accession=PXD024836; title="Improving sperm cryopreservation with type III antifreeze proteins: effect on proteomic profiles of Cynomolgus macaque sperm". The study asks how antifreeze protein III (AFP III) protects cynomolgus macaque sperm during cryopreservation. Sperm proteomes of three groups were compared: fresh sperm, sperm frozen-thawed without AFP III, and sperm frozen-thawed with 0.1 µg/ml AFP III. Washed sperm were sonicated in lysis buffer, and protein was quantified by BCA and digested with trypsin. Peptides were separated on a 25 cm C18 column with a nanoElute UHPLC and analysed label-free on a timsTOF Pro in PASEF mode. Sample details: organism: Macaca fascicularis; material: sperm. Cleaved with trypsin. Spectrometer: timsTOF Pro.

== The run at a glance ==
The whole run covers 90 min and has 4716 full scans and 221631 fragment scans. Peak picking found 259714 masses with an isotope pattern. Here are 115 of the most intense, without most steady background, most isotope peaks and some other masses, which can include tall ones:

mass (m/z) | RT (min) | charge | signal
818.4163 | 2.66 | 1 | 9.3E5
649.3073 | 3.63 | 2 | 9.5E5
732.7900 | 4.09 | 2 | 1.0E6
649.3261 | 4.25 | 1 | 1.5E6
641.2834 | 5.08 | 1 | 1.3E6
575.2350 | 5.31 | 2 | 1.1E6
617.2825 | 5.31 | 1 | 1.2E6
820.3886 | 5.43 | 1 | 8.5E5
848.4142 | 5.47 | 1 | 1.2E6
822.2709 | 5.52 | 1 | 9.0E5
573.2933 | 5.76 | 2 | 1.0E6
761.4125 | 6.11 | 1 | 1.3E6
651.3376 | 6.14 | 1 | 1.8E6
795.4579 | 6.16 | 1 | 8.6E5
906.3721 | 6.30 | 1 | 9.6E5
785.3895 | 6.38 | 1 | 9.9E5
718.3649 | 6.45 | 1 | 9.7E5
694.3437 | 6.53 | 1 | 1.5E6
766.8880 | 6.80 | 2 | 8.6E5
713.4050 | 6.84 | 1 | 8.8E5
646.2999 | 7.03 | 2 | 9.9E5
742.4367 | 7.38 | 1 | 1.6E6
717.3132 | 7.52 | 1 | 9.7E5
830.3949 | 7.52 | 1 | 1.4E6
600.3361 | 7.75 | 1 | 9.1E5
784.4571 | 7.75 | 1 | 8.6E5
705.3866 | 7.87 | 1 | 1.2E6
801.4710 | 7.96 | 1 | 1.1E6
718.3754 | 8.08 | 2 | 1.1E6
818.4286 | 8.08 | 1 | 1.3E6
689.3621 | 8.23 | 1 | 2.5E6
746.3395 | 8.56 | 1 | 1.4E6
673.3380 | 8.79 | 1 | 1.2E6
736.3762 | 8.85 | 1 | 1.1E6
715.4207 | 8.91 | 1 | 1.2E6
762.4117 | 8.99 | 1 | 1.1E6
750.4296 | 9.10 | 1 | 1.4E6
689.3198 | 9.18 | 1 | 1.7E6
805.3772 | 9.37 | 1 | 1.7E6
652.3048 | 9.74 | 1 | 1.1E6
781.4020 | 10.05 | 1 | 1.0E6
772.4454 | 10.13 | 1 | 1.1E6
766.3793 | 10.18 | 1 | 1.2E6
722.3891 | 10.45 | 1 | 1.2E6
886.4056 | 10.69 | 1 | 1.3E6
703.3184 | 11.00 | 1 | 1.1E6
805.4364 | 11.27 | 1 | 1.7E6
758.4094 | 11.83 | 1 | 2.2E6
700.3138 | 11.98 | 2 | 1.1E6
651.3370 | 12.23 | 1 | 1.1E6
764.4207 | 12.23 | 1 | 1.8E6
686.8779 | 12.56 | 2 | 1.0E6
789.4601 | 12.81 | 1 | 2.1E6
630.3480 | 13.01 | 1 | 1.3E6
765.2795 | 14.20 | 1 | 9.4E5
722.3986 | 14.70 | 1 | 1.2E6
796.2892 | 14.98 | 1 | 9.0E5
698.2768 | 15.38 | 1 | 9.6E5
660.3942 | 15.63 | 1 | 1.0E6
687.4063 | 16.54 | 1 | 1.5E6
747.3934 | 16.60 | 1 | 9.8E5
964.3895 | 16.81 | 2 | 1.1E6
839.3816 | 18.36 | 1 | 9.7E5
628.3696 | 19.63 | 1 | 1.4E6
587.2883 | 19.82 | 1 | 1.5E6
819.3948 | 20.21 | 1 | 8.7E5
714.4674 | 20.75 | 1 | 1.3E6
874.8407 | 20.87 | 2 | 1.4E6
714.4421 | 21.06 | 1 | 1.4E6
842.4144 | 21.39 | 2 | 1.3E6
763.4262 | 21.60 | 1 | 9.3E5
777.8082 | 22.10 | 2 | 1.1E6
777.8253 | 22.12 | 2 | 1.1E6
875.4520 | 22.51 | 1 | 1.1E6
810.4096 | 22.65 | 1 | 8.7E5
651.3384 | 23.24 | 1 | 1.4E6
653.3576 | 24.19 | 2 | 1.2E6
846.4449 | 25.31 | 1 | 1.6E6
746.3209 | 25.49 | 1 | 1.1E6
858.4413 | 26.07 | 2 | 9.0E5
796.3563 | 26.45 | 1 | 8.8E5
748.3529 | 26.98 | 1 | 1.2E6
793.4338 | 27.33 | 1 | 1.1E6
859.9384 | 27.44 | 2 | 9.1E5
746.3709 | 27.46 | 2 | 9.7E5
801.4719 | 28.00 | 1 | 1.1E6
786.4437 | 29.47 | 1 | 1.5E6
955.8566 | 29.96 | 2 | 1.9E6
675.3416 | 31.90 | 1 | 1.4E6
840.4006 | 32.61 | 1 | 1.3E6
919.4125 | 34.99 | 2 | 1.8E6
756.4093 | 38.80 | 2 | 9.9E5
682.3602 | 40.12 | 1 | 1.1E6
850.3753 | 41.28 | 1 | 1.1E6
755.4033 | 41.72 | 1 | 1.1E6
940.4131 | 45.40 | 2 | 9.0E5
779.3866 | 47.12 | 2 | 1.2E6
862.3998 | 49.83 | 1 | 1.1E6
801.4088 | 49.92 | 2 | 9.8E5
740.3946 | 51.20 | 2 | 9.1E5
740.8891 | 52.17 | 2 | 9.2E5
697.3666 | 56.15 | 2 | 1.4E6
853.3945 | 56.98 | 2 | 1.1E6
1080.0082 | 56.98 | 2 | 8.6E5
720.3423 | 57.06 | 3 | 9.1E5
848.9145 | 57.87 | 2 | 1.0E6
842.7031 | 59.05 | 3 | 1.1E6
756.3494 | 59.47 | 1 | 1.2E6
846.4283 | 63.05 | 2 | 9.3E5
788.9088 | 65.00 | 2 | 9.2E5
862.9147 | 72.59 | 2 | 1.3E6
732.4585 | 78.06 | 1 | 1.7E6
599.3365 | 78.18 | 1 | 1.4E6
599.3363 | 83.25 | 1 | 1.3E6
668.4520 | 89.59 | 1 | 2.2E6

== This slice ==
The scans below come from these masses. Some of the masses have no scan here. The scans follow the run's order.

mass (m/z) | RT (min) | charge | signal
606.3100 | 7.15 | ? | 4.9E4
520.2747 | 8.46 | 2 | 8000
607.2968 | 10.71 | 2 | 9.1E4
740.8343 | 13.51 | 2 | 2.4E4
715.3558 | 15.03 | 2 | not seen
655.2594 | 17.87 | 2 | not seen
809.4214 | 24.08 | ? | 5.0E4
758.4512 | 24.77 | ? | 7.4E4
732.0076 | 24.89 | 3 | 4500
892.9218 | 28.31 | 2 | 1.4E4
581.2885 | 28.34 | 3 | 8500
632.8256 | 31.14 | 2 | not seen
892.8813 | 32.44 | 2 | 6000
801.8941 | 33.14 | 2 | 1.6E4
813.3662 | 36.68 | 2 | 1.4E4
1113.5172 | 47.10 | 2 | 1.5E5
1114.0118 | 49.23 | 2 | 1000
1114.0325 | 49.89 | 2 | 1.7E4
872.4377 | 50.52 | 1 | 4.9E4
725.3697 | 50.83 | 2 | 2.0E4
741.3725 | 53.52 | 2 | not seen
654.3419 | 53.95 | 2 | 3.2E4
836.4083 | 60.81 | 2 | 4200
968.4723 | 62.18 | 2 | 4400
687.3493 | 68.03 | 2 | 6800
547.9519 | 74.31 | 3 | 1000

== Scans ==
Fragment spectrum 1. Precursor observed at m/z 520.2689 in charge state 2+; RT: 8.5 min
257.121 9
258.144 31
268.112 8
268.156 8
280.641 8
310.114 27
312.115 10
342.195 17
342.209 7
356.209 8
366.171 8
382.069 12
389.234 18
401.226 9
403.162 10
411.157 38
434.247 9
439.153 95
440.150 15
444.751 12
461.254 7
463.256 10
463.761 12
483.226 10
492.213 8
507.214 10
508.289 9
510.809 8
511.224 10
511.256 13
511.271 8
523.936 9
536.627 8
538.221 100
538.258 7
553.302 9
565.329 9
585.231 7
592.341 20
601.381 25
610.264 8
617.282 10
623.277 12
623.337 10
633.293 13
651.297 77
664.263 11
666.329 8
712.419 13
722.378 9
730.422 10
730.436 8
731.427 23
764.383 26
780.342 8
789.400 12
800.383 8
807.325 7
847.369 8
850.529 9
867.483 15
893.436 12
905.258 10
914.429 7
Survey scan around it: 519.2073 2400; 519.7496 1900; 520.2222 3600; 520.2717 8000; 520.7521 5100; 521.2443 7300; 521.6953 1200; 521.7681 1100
Leading candidate: DGHEVILEK [high]
Marked peaks:
ion	m/z
y3 +LEK	389.234
y5 +VI	601.381
y6 +E	730.436
y7 +H	867.483
y7(2+)	434.247
b3 +DGH	310.114
b4 +E	439.153
b5 +V	538.221
b6 +I	651.297
b7 +L	764.383
b8 +E	893.436
y2-H2O	258.144
y6-H2O	712.419
b6-H2O	633.293
a4	411.157
precursor-H2O(2+)	511.271
int(HEV)	366.171

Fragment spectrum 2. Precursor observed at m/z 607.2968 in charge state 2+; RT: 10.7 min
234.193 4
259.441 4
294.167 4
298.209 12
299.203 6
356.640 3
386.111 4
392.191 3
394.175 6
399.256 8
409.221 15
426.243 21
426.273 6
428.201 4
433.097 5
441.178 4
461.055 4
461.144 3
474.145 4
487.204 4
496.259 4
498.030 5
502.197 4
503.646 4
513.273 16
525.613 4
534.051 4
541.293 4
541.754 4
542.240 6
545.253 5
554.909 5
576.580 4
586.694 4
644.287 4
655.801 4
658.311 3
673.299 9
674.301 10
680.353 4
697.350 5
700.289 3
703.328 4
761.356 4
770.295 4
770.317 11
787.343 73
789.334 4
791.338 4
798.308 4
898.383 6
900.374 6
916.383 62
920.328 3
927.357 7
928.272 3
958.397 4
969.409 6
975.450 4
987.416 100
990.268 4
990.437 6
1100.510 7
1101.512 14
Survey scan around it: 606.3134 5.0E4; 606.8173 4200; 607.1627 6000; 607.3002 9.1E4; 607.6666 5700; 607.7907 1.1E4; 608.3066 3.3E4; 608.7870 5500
Leading candidate: LLAENC[+57.0215]SPGPR [high]
Marked peaks:
ion	m/z
y4	426.243
y5 +S	513.273
y6 +C[+57.0215]	673.299
y7 +N	787.343
y7(2+)	394.175
y8 +E	916.383
y9 +A	987.416
y10 +L	1100.510
b3 +LLA	298.209
b5 +EN	541.293
y7-NH3	770.317
y8-H2O	898.383
y9-H2O	969.409
y10-H2O(2+)	541.754
y10-NH3(2+)	542.240

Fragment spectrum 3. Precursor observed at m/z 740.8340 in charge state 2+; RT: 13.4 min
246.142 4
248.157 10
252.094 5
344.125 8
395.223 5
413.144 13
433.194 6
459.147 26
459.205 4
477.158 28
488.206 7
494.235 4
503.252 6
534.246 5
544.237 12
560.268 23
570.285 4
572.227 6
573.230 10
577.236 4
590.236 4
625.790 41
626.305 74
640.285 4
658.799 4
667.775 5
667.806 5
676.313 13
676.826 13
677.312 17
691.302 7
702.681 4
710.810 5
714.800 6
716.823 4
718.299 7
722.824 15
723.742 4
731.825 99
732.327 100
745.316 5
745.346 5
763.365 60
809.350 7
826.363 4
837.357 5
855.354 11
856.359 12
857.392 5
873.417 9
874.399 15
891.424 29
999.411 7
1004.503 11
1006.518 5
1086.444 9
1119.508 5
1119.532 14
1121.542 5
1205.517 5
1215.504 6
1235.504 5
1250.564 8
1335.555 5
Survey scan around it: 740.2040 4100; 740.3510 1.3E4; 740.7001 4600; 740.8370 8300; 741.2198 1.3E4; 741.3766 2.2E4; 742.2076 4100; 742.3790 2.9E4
Leading candidate: ETMDLQHGSSFTK [high]
Marked peaks:
ion	m/z
y2 +TK	248.157
y3 +F	395.223
y6 +GSS	626.305
y7 +H	763.365
y8 +Q	891.424
y9 +L	1004.503
y10 +D	1119.532
y10(2+)	560.268
y11 +M	1250.564
y11(2+)	625.790
y12(2+) +T	676.313
b4	477.158
b5 +L	590.236
b6 +Q	718.299
b7 +H	855.354
b9 +GS	999.411
b10 +S	1086.444
b12(2+) +FT	667.775
y7-H2O	745.346
y8-H2O	873.417
y8-NH3	874.399
y9-NH3(2+)	494.235
y12-NH3(2+)	667.806
b3-H2O	344.125
b4-H2O	459.147
b5-H2O	572.227
b7-H2O	837.357
b11-H2O	1215.504
precursor-H2O(2+)	731.825
precursor-NH3(2+)	732.327
b7 M+1	856.359

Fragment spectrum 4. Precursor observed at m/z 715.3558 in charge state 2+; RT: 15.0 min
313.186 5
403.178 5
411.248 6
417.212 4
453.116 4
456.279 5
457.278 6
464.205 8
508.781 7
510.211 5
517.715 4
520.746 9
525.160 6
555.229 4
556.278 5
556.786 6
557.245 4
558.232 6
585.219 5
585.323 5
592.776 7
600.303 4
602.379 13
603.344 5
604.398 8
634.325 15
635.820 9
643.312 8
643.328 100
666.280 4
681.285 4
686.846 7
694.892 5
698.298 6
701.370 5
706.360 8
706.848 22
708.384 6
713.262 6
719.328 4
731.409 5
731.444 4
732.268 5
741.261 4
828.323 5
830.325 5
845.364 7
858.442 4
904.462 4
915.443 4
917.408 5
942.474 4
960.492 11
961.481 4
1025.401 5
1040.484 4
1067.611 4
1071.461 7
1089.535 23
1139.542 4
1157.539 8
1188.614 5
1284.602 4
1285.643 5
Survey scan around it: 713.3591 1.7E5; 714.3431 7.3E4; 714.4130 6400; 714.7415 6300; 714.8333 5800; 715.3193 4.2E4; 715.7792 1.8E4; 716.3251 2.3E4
Leading candidate: GSPVEDNEKDLVK [high]
Marked peaks:
ion	m/z
y5	602.379
y6 +E	731.444
y8 +DN	960.492
y9 +E	1089.535
y10 +V	1188.614
y11 +P	1285.643
y11(2+)	643.328
y12(2+) +S	686.846
b8	828.323
b10 +KD	1071.461
b11(2+) +L	592.776
y4-H2O	456.279
y8-H2O	942.474
y11-H2O(2+)	634.325
b7-H2O	681.285
precursor-H2O(2+)	706.360
precursor-NH3(2+)	706.848

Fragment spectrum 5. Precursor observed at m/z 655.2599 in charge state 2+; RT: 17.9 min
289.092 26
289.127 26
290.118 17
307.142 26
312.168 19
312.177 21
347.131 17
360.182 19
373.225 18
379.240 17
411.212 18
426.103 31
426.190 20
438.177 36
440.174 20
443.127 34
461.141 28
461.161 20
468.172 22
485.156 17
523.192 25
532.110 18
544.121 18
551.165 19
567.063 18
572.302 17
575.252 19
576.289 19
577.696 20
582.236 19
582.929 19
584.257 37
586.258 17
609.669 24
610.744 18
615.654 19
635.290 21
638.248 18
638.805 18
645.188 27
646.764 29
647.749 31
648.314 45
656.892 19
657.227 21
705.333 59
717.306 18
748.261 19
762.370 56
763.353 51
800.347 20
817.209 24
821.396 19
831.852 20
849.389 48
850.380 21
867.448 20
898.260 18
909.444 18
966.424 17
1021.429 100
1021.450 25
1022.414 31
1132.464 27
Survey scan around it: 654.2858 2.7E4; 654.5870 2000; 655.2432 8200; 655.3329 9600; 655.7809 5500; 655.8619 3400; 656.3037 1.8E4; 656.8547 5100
Leading candidate: C[+57.0215]QGDSGGPLMC[+57.0215]K [high]
Marked peaks:
ion	m/z
y2 +C[+57.0215]K	307.142
y3 +M	438.177
y5 +PL	648.314
y6 +G	705.333
y7 +G	762.370
y8 +S	849.389
y10 +GD	1021.450
y11(2+) +Q	575.252
b2 +C[+57.0215]Q	289.092
b4 +GD	461.141
y2-NH3	290.118
y11-NH3	1132.464
b4-H2O	443.127
b7-NH3	645.188
precursor-NH3(2+)	646.764

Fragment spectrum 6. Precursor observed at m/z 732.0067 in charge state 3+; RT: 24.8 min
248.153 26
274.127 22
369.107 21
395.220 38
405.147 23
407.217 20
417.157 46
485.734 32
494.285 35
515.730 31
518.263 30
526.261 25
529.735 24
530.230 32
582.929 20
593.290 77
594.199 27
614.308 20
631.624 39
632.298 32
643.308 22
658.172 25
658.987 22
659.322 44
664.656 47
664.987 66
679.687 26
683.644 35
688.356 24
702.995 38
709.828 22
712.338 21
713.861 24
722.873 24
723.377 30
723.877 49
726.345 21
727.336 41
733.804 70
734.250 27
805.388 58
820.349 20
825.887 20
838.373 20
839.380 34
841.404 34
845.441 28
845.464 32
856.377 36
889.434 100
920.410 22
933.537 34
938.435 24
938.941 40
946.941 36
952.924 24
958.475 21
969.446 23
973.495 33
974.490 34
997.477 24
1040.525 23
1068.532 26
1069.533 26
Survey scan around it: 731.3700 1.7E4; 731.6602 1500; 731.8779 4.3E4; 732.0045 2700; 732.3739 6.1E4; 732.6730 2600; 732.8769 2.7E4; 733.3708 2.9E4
Leading candidate: SDVDPAHAQHYQDVLYHAK [fairly high]
Marked peaks:
ion	m/z
y4	518.263
y7 +DVL	845.441
y8 +Q	973.495
y13(2+)	805.388
y15(2+) +PA	889.434
y16(2+) +D	946.941
y17(3+) +V	664.656
y18(3+) +D	702.995
b4	417.157
b10(2+)	529.735
b16(2+)	920.410
y16-NH3(2+)	938.435
precursor-NH3(3+)	726.345
y17(3+) M+1	664.987
y16-NH3(2+) M+1	938.941
y8 M+1	974.490

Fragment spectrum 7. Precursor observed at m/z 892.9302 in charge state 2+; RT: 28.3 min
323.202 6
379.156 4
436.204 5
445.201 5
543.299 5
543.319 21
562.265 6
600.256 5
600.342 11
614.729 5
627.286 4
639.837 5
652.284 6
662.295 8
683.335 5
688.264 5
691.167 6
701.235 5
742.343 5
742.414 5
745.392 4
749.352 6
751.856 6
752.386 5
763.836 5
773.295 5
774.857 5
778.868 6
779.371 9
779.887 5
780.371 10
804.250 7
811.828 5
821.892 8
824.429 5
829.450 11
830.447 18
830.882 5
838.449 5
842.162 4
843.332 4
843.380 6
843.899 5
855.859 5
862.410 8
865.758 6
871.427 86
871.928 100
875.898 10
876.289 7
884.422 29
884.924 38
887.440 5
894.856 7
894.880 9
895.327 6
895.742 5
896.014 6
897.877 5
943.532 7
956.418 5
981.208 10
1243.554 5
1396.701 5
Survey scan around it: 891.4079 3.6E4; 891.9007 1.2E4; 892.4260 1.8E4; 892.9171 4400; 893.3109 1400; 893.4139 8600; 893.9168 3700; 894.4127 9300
Leading candidate: GK[+43.0058]C[+57.0215]TTDHISAAGPWLK [very low]; [+43.0058]-GKC[+57.0215]TTDHISAAGPWLK [very low]
Localization is not certain.
Marked peaks (best match):
ion	m/z
y4	543.319
y5 +G	600.342
y7 +AA	742.414
y8 +S	829.450
y13	1396.701
y14(2+) +C[+57.0215]	778.868
b7	843.332
b8 +I	956.418
b6-H2O	688.264
precursor-NH3(2+)	884.422
y14(2+) M+1	779.371
precursor-NH3(2+) M+1	884.924

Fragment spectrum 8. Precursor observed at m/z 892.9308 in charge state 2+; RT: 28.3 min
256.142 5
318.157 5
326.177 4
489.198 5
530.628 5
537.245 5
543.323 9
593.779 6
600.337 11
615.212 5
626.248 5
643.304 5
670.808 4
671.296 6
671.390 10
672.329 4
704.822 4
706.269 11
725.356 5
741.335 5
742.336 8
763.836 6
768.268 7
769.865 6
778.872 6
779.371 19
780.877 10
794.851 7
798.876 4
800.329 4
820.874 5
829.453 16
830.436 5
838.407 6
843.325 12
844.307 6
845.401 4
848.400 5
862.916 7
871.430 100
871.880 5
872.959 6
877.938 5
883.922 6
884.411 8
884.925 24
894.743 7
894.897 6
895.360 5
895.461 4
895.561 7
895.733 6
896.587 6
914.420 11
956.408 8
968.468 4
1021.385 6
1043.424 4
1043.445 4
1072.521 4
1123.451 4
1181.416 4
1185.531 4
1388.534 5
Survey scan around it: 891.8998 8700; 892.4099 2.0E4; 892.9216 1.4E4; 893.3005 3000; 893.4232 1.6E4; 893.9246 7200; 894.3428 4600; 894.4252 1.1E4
Leading candidate: GK[+43.0058]C[+57.0215]TTDHISAAGPWLK [medium]; [+43.0058]-GKC[+57.0215]TTDHISAAGPWLK [very low]
Localization is not certain.
Marked peaks (best match):
ion	m/z
y4	543.323
y5 +G	600.337
y6 +A	671.390
y8 +SA	829.453
y14(2+)	778.872
b6	706.269
b7 +H	843.325
b8 +I	956.408
b9 +S	1043.445
b11 +AA	1185.531
y14-H2O(2+)	769.865
precursor-H2O(2+)	883.922
precursor-NH3(2+)	884.411

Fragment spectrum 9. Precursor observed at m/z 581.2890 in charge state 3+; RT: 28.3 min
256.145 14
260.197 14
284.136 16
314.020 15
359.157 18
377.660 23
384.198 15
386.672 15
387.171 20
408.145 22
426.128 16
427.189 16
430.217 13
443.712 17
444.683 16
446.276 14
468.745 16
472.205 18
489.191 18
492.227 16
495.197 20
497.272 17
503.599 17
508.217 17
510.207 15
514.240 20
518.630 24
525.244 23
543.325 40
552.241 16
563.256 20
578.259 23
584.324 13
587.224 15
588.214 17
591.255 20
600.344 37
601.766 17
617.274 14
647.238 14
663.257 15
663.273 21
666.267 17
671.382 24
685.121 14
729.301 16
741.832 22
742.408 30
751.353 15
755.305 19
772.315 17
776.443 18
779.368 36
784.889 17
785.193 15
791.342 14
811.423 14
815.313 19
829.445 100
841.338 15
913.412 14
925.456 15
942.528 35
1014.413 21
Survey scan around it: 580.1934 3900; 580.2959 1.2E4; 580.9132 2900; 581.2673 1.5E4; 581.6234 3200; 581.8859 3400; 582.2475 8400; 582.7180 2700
Leading candidate: GKC[+57.0215]TTDHISAAGPWLK [high]
Marked peaks:
ion	m/z
y2 +LK	260.197
y3 +W	446.276
y4 +P	543.325
y5 +G	600.344
y6 +A	671.382
y7 +A	742.408
y8 +S	829.445
y9 +I	942.528
b6	663.273
b8 +HI	913.412
b14(2+)	741.832
b11-NH3(2+)	563.256

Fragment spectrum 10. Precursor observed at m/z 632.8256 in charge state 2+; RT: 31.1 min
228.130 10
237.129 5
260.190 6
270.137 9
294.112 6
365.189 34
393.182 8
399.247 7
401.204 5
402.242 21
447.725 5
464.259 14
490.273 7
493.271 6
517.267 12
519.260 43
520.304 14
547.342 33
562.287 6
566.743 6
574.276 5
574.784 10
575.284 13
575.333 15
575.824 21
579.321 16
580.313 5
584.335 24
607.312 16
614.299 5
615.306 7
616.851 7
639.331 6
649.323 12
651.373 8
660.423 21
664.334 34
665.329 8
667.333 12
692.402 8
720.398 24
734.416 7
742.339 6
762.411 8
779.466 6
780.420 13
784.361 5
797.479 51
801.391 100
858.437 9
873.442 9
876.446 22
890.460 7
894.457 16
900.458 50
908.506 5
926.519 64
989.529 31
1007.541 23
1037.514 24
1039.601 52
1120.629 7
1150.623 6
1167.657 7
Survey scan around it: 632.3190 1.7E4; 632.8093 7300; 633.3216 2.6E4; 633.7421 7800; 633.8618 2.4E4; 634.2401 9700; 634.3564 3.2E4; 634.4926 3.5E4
Leading candidate: VQHVHFDGLGR [high]
Marked peaks:
ion	m/z
y4	402.242
y5 +D	517.267
y6 +F	664.334
y7 +H	801.391
y7(2+)	401.204
y8 +V	900.458
y9 +H	1037.514
y9(2+)	519.260
b2 +VQ	228.130
b3 +H	365.189
b4 +V	464.259
y7-NH3	784.361
y10-NH3(2+)	574.784
y10-NH3(2+) M+1	575.284

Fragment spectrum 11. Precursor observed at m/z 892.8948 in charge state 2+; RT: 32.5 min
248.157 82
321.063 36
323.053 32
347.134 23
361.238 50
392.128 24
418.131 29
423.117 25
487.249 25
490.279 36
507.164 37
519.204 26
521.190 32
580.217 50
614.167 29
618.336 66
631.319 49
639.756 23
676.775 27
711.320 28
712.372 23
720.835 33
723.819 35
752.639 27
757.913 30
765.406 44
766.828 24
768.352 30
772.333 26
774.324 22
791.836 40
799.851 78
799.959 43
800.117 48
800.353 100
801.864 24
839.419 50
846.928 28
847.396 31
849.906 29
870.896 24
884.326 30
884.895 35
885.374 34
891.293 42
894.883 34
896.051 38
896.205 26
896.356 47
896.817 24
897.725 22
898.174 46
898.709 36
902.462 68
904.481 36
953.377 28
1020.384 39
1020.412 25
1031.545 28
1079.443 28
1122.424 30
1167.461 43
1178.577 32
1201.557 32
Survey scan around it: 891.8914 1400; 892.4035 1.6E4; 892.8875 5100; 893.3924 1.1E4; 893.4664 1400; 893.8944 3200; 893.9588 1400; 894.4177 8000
Leading candidate: SVC[+57.0215]C[+57.0215]TFQHFQELTK [high]
Marked peaks:
ion	m/z
y2 +TK	248.157
y3 +L	361.238
y4 +E	490.279
y5 +Q	618.336
y6 +F	765.406
y7 +H	902.462
y12(2+)	799.851
b3 +SVC[+57.0215]	347.134
b4 +C[+57.0215]	507.164
b8	1020.412
b9 +F	1167.461
y10-NH3(2+)	631.319
y11-NH3(2+)	711.320
b10-NH3(2+)	639.756
y12(2+) M+1	800.353

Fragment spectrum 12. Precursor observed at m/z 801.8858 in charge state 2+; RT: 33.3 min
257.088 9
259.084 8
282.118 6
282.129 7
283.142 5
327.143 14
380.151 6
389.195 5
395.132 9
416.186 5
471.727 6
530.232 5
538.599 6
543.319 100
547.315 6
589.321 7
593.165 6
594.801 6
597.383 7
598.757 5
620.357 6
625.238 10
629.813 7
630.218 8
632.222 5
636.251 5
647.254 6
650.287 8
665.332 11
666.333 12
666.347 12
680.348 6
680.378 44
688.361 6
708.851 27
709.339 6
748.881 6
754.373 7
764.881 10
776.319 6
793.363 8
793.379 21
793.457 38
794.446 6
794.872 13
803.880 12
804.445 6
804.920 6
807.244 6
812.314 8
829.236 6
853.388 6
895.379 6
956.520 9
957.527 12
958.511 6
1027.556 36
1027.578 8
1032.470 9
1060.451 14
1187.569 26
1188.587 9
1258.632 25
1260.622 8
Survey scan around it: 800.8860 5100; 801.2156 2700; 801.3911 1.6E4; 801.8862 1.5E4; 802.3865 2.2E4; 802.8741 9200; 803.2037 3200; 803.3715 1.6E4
Leading candidate: WSAAC[+57.0215]AYLHPALSR [high]
Marked peaks:
ion	m/z
y5	543.319
y6 +H	680.378
y7 +L	793.457
y8 +Y	956.520
y9 +A	1027.556
y10 +C[+57.0215]	1187.569
y11 +A	1258.632
y11(2+)	629.813
y12(2+) +A	665.332
y13(2+) +S	708.851
b4	416.186
b6 +C[+57.0215]A	647.254
b9 +YLH	1060.451
b3-H2O	327.143
precursor-NH3(2+)	793.379
int(C[+57.0215]AY)	395.132

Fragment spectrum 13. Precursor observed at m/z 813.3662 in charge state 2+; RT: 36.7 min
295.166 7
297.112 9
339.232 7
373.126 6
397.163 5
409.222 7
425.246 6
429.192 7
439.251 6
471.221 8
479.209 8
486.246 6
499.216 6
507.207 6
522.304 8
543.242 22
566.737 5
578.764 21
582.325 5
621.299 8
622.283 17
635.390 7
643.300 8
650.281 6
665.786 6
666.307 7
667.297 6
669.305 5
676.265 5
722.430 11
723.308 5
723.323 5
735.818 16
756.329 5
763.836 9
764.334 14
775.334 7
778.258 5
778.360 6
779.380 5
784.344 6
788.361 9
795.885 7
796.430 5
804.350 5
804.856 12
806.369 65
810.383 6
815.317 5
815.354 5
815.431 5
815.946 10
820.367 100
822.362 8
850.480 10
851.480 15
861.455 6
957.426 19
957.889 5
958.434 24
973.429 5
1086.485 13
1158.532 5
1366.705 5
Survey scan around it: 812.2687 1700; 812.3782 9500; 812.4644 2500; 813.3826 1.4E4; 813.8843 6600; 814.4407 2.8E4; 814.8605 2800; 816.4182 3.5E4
Leading candidate: VGPESAGAHPGPAC[+57.0215]YR [high]
Marked peaks:
ion	m/z
y6	723.323
y7 +P	820.367
y8 +H	957.426
y10(2+) +GA	543.242
y11(2+) +A	578.764
y12(2+) +S	622.283
y15(2+) +GPE	763.836
b8	669.305
b9 +H	806.369
b9-H2O	788.361
precursor-NH3(2+)	804.856
y15(2+) M+1	764.334

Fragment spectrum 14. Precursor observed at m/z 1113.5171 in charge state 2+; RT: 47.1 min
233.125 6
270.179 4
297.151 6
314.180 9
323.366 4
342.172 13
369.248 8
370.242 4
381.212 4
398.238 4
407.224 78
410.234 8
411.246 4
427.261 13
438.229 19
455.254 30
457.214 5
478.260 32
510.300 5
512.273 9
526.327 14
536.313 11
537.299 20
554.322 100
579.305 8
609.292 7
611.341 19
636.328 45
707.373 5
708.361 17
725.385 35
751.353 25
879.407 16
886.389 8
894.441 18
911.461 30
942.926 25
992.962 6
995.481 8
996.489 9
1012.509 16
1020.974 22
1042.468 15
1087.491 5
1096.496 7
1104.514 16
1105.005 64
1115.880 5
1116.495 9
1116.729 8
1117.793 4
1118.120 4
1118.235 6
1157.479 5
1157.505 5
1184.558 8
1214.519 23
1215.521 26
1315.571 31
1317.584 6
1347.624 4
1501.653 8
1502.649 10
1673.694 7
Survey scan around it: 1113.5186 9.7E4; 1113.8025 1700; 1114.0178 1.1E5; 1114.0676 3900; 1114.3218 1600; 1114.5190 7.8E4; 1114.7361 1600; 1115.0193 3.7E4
Leading candidate: GQGVLVGNWTGDYQDGTAPYK [high]
Marked peaks:
ion	m/z
y3 +PYK	407.224
y4 +A	478.260
y5 +T	579.305
y6 +G	636.328
y7 +D	751.353
y8 +Q	879.407
y9 +Y	1042.468
y10 +D	1157.505
y11 +G	1214.519
y12 +T	1315.571
y13 +W	1501.653
y16(2+) +VGN	886.389
y17(2+) +L	942.926
y19(2+) +GV	1020.974
b4	342.172
b5 +L	455.254
b6 +V	554.322
b7 +G	611.341
b8 +N	725.385
b9 +W	911.461
b10 +T	1012.509
b12 +GD	1184.558
b13 +Y	1347.624
b5-NH3	438.229
b6-H2O	536.313
b6-NH3	537.299
b8-H2O	707.373
b8-NH3	708.361
b9-NH3	894.441
b10-NH3	995.481
a4	314.180
a5	427.261
a6	526.327
precursor-H2O(2+)	1104.514
precursor-NH3(2+)	1105.005
int(GVL)	270.179
int(GVLV)	369.248
int(QGVL)	398.238
int(VGNW)	457.214
b10-NH3 M+1	996.489
y11 M+1	1215.521
y13 M+1	1502.649

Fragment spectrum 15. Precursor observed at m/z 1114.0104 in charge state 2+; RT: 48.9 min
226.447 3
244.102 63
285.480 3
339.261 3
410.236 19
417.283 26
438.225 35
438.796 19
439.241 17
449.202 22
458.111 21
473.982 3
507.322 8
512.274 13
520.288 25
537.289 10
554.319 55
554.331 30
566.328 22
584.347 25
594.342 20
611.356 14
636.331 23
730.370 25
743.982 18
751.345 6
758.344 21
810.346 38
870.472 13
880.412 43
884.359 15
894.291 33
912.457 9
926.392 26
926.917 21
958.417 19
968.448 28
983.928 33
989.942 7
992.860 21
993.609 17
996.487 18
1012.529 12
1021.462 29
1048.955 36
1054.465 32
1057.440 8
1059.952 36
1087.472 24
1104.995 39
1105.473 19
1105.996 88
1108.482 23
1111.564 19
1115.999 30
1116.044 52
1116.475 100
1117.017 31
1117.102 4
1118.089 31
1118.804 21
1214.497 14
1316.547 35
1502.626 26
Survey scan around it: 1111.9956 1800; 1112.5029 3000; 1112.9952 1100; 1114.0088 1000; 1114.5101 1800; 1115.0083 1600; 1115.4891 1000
Leading candidate: none found

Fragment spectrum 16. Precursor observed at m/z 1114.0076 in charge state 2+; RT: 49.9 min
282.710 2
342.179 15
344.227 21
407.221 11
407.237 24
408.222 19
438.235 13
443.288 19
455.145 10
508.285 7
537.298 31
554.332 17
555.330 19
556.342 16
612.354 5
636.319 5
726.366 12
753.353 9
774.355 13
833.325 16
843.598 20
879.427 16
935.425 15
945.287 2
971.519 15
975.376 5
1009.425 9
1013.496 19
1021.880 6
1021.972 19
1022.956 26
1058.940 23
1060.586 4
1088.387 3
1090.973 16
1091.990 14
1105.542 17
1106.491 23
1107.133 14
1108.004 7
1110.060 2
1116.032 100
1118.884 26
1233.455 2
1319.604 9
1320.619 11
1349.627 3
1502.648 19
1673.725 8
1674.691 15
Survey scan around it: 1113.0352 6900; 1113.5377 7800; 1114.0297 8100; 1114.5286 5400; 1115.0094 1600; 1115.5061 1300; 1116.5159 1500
Leading candidate: no reliable match

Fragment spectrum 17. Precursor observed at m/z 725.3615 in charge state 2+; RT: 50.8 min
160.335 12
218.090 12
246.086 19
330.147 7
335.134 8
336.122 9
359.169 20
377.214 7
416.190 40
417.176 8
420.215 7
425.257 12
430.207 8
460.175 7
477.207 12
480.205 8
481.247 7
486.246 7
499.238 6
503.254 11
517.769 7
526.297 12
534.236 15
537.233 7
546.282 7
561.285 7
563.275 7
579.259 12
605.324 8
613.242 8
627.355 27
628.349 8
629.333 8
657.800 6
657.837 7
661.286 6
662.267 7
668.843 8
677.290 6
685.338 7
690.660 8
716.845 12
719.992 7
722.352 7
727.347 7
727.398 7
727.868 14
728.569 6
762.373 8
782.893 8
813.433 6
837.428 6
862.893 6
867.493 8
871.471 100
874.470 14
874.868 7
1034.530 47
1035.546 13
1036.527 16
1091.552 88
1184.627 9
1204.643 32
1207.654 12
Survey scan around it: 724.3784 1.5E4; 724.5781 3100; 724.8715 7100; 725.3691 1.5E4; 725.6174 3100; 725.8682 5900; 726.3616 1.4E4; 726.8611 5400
Leading candidate: NMLGYFPTTIHR [high]
Marked peaks:
ion	m/z
y3 +IHR	425.257
y4 +T	526.297
y5 +T	627.355
y7 +FP	871.471
y8 +Y	1034.530
y8(2+)	517.769
y9 +G	1091.552
y9(2+)	546.282
y10 +L	1204.643
b2 +NM	246.086
b3 +L	359.169
b4 +G	416.190
b5 +Y	579.259
a2	218.090
precursor-NH3(2+)	716.845

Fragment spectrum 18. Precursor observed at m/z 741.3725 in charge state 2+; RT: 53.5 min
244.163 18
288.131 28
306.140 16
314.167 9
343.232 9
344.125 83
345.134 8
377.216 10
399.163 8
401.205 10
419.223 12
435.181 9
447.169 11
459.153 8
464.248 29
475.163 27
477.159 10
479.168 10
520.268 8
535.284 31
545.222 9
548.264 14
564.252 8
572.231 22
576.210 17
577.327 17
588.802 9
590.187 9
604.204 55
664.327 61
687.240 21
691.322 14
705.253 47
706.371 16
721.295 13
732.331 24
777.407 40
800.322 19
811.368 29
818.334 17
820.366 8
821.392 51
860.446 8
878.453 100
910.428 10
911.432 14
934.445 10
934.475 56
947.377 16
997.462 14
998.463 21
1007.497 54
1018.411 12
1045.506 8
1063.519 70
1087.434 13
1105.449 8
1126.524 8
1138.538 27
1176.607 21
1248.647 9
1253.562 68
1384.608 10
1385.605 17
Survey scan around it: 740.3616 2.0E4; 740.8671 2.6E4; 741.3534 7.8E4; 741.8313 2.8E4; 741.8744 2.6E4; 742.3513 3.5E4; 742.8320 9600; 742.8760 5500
Leading candidate: FSALELDEAYVPK [high]
Marked peaks:
ion	m/z
y2 +PK	244.163
y3 +V	343.232
y5 +AY	577.327
y6 +E	706.371
y7 +D	821.392
y8 +L	934.475
y9 +E	1063.519
y10 +L	1176.607
y10(2+)	588.802
b3 +FSA	306.140
b4 +L	419.223
b5 +E	548.264
y9-H2O	1045.506
b3-H2O	288.131
a5	520.268
int(ALE)	314.167
int(DEAY)	479.168

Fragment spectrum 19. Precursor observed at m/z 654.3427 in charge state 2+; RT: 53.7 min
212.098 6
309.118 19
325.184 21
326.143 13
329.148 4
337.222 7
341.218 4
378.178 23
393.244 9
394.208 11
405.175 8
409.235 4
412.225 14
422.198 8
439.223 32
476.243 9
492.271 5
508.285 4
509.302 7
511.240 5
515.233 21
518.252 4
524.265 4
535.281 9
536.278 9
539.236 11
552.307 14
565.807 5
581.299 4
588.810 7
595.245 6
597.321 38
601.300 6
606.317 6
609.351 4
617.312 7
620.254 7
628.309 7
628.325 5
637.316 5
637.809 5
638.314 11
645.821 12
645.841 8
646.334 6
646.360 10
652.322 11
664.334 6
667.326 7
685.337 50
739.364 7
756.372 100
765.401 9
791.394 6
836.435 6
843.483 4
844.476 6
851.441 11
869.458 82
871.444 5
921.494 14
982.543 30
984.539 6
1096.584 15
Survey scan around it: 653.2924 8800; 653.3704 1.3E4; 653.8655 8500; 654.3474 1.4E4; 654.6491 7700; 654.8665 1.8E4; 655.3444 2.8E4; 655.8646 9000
Leading candidate: NPNLLAGIHC[+57.0215]AK [high]
Marked peaks:
ion	m/z
y3 +C[+57.0215]AK	378.178
y4 +H	515.233
y5 +I	628.325
y6 +G	685.337
y7 +A	756.372
y8 +L	869.458
y9 +L	982.543
y10 +N	1096.584
y11(2+) +P	597.321
b2 +NP	212.098
b3 +N	326.143
b4 +L	439.223
b5 +L	552.307
b11(2+)	581.299
y11-NH3(2+)	588.810
b3-NH3	309.118
b4-NH3	422.198
b5-NH3	535.281
b6-NH3	606.317
precursor-NH3(2+)	645.821
int(PNL)	325.184
int(NLL)	341.218
int(PNLLA)	509.302

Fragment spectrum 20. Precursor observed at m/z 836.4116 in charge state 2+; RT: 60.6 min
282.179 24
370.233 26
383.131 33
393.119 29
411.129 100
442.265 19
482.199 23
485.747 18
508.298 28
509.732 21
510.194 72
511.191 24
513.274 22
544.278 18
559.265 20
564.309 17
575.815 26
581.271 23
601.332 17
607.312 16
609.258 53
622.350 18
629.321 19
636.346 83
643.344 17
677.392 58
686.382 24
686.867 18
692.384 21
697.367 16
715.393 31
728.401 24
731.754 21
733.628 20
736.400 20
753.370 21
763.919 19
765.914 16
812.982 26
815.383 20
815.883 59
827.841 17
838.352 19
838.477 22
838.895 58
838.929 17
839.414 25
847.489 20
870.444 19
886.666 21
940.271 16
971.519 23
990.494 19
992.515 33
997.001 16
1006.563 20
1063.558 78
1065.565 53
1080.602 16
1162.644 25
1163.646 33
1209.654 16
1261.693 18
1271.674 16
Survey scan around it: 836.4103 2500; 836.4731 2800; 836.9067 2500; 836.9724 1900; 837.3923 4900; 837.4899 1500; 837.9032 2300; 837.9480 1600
Leading candidate: C[+57.0215]SYVVTN[+0.9840]GLGINVFK [medium]
Marked peaks:
ion	m/z
y6	677.392
y8 +GL	847.489
y10 +TN[+0.9840]	1063.558
y11 +V	1162.644
y12 +V	1261.693
b3 +C[+57.0215]SY	411.129
b4 +V	510.194
b5 +V	609.258
y12-H2O(2+)	622.350
b3-H2O	393.119
a3	383.131
a4	482.199
a5	581.271
y11 M+1	1163.646

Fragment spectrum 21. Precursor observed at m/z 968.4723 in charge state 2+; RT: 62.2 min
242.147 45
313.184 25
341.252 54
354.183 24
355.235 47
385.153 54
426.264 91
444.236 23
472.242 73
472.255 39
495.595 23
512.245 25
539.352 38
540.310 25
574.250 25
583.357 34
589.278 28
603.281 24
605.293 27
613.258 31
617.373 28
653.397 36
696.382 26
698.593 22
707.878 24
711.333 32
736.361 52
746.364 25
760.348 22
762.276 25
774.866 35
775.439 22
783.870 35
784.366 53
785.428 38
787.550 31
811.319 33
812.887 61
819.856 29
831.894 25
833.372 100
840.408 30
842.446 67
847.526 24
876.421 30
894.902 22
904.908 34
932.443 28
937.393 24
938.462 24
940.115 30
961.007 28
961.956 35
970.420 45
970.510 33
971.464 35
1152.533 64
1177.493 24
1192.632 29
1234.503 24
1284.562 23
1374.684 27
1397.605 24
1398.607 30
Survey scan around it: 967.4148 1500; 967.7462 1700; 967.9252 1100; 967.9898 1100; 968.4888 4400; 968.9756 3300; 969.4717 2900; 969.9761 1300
Leading candidate: AIQILGGMGYVTEMPAER [high]
Marked peaks:
ion	m/z
y4	472.255
y5 +M	603.281
y7 +TE	833.372
y8 +V	932.443
y10 +GY	1152.533
y13 +GGM	1397.605
y16(2+) +QIL	876.421
b3 +AIQ	313.184
b4 +I	426.264
b5 +L	539.352
b7 +GG	653.397
y13 M+1	1398.607

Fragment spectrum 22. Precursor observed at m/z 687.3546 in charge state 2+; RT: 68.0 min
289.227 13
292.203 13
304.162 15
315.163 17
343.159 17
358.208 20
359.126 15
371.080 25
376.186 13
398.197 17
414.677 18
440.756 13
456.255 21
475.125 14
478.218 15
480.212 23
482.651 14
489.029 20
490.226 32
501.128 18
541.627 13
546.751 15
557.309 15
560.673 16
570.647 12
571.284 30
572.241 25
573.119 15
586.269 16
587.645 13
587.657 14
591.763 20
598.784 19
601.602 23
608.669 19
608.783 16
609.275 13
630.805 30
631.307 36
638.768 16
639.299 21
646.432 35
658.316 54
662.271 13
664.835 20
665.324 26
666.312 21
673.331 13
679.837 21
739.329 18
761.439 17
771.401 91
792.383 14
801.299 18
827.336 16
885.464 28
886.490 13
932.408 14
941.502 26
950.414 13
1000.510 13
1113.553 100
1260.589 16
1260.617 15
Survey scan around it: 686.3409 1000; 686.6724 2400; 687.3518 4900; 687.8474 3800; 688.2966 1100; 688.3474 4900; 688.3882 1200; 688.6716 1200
Leading candidate: IFN[+0.9840]GGILSNYFK [high]
Marked peaks:
ion	m/z
y4	571.284
y5 +S	658.316
y6 +L	771.401
y8 +GI	941.502
y10 +N[+0.9840]G	1113.553
y11 +F	1260.617
b3 +IFN[+0.9840]	376.186
b5 +GG	490.226
int(LSN)	315.163
int(N[+0.9840]GGI)	343.159

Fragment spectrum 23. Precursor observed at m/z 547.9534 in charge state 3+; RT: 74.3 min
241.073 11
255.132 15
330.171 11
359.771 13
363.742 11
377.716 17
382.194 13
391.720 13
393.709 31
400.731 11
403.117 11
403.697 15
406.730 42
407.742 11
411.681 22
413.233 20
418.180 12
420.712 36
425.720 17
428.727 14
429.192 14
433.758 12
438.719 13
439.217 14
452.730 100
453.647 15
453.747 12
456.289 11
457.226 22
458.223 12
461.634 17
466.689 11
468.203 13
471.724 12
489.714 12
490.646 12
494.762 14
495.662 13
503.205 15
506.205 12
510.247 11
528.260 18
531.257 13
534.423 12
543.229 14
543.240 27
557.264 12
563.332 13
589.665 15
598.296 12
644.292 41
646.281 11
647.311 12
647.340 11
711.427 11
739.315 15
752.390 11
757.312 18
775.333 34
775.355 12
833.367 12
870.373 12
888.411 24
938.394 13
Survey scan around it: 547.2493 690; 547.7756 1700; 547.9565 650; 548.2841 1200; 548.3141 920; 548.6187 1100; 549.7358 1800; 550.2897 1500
Leading candidate: IIEVIDAIMTTAQSH [low]
Marked peaks:
ion	m/z
y6	644.292
y7 +M	775.333
y8 +I	888.411
y9-NH3(2+)	471.724

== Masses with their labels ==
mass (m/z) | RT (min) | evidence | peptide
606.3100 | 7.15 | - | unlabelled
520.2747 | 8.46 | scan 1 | DGHEVILEK
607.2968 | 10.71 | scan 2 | LLAENC[+57.0215]SPGPR
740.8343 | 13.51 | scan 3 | ETMDLQHGSSFTK
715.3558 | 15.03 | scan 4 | GSPVEDNEKDLVK
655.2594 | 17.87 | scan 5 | C[+57.0215]QGDSGGPLMC[+57.0215]K
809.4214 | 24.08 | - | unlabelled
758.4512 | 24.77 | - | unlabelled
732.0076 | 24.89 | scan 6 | SDVDPAHAQHYQDVLYHAK
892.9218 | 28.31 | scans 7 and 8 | GK[+43.0058]C[+57.0215]TTDHISAAGPWLK (site uncertain)
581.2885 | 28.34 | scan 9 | GKC[+57.0215]TTDHISAAGPWLK
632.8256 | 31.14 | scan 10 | VQHVHFDGLGR
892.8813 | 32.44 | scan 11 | SVC[+57.0215]C[+57.0215]TFQHFQELTK
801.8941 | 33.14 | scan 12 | WSAAC[+57.0215]AYLHPALSR
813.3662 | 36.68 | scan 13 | VGPESAGAHPGPAC[+57.0215]YR
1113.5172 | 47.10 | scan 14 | GQGVLVGNWTGDYQDGTAPYK
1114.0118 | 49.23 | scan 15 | unlabelled
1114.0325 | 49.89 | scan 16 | unlabelled
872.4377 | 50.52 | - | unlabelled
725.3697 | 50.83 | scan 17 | NMLGYFPTTIHR
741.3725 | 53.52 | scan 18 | FSALELDEAYVPK
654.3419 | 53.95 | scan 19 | NPNLLAGIHC[+57.0215]AK
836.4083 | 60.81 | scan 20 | C[+57.0215]SYVVTN[+0.9840]GLGINVFK (uncertain)
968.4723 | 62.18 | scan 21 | AIQILGGMGYVTEMPAER
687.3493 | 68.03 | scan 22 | IFN[+0.9840]GGILSNYFK
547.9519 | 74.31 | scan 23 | IIEVIDAIMTTAQSH (only a guess)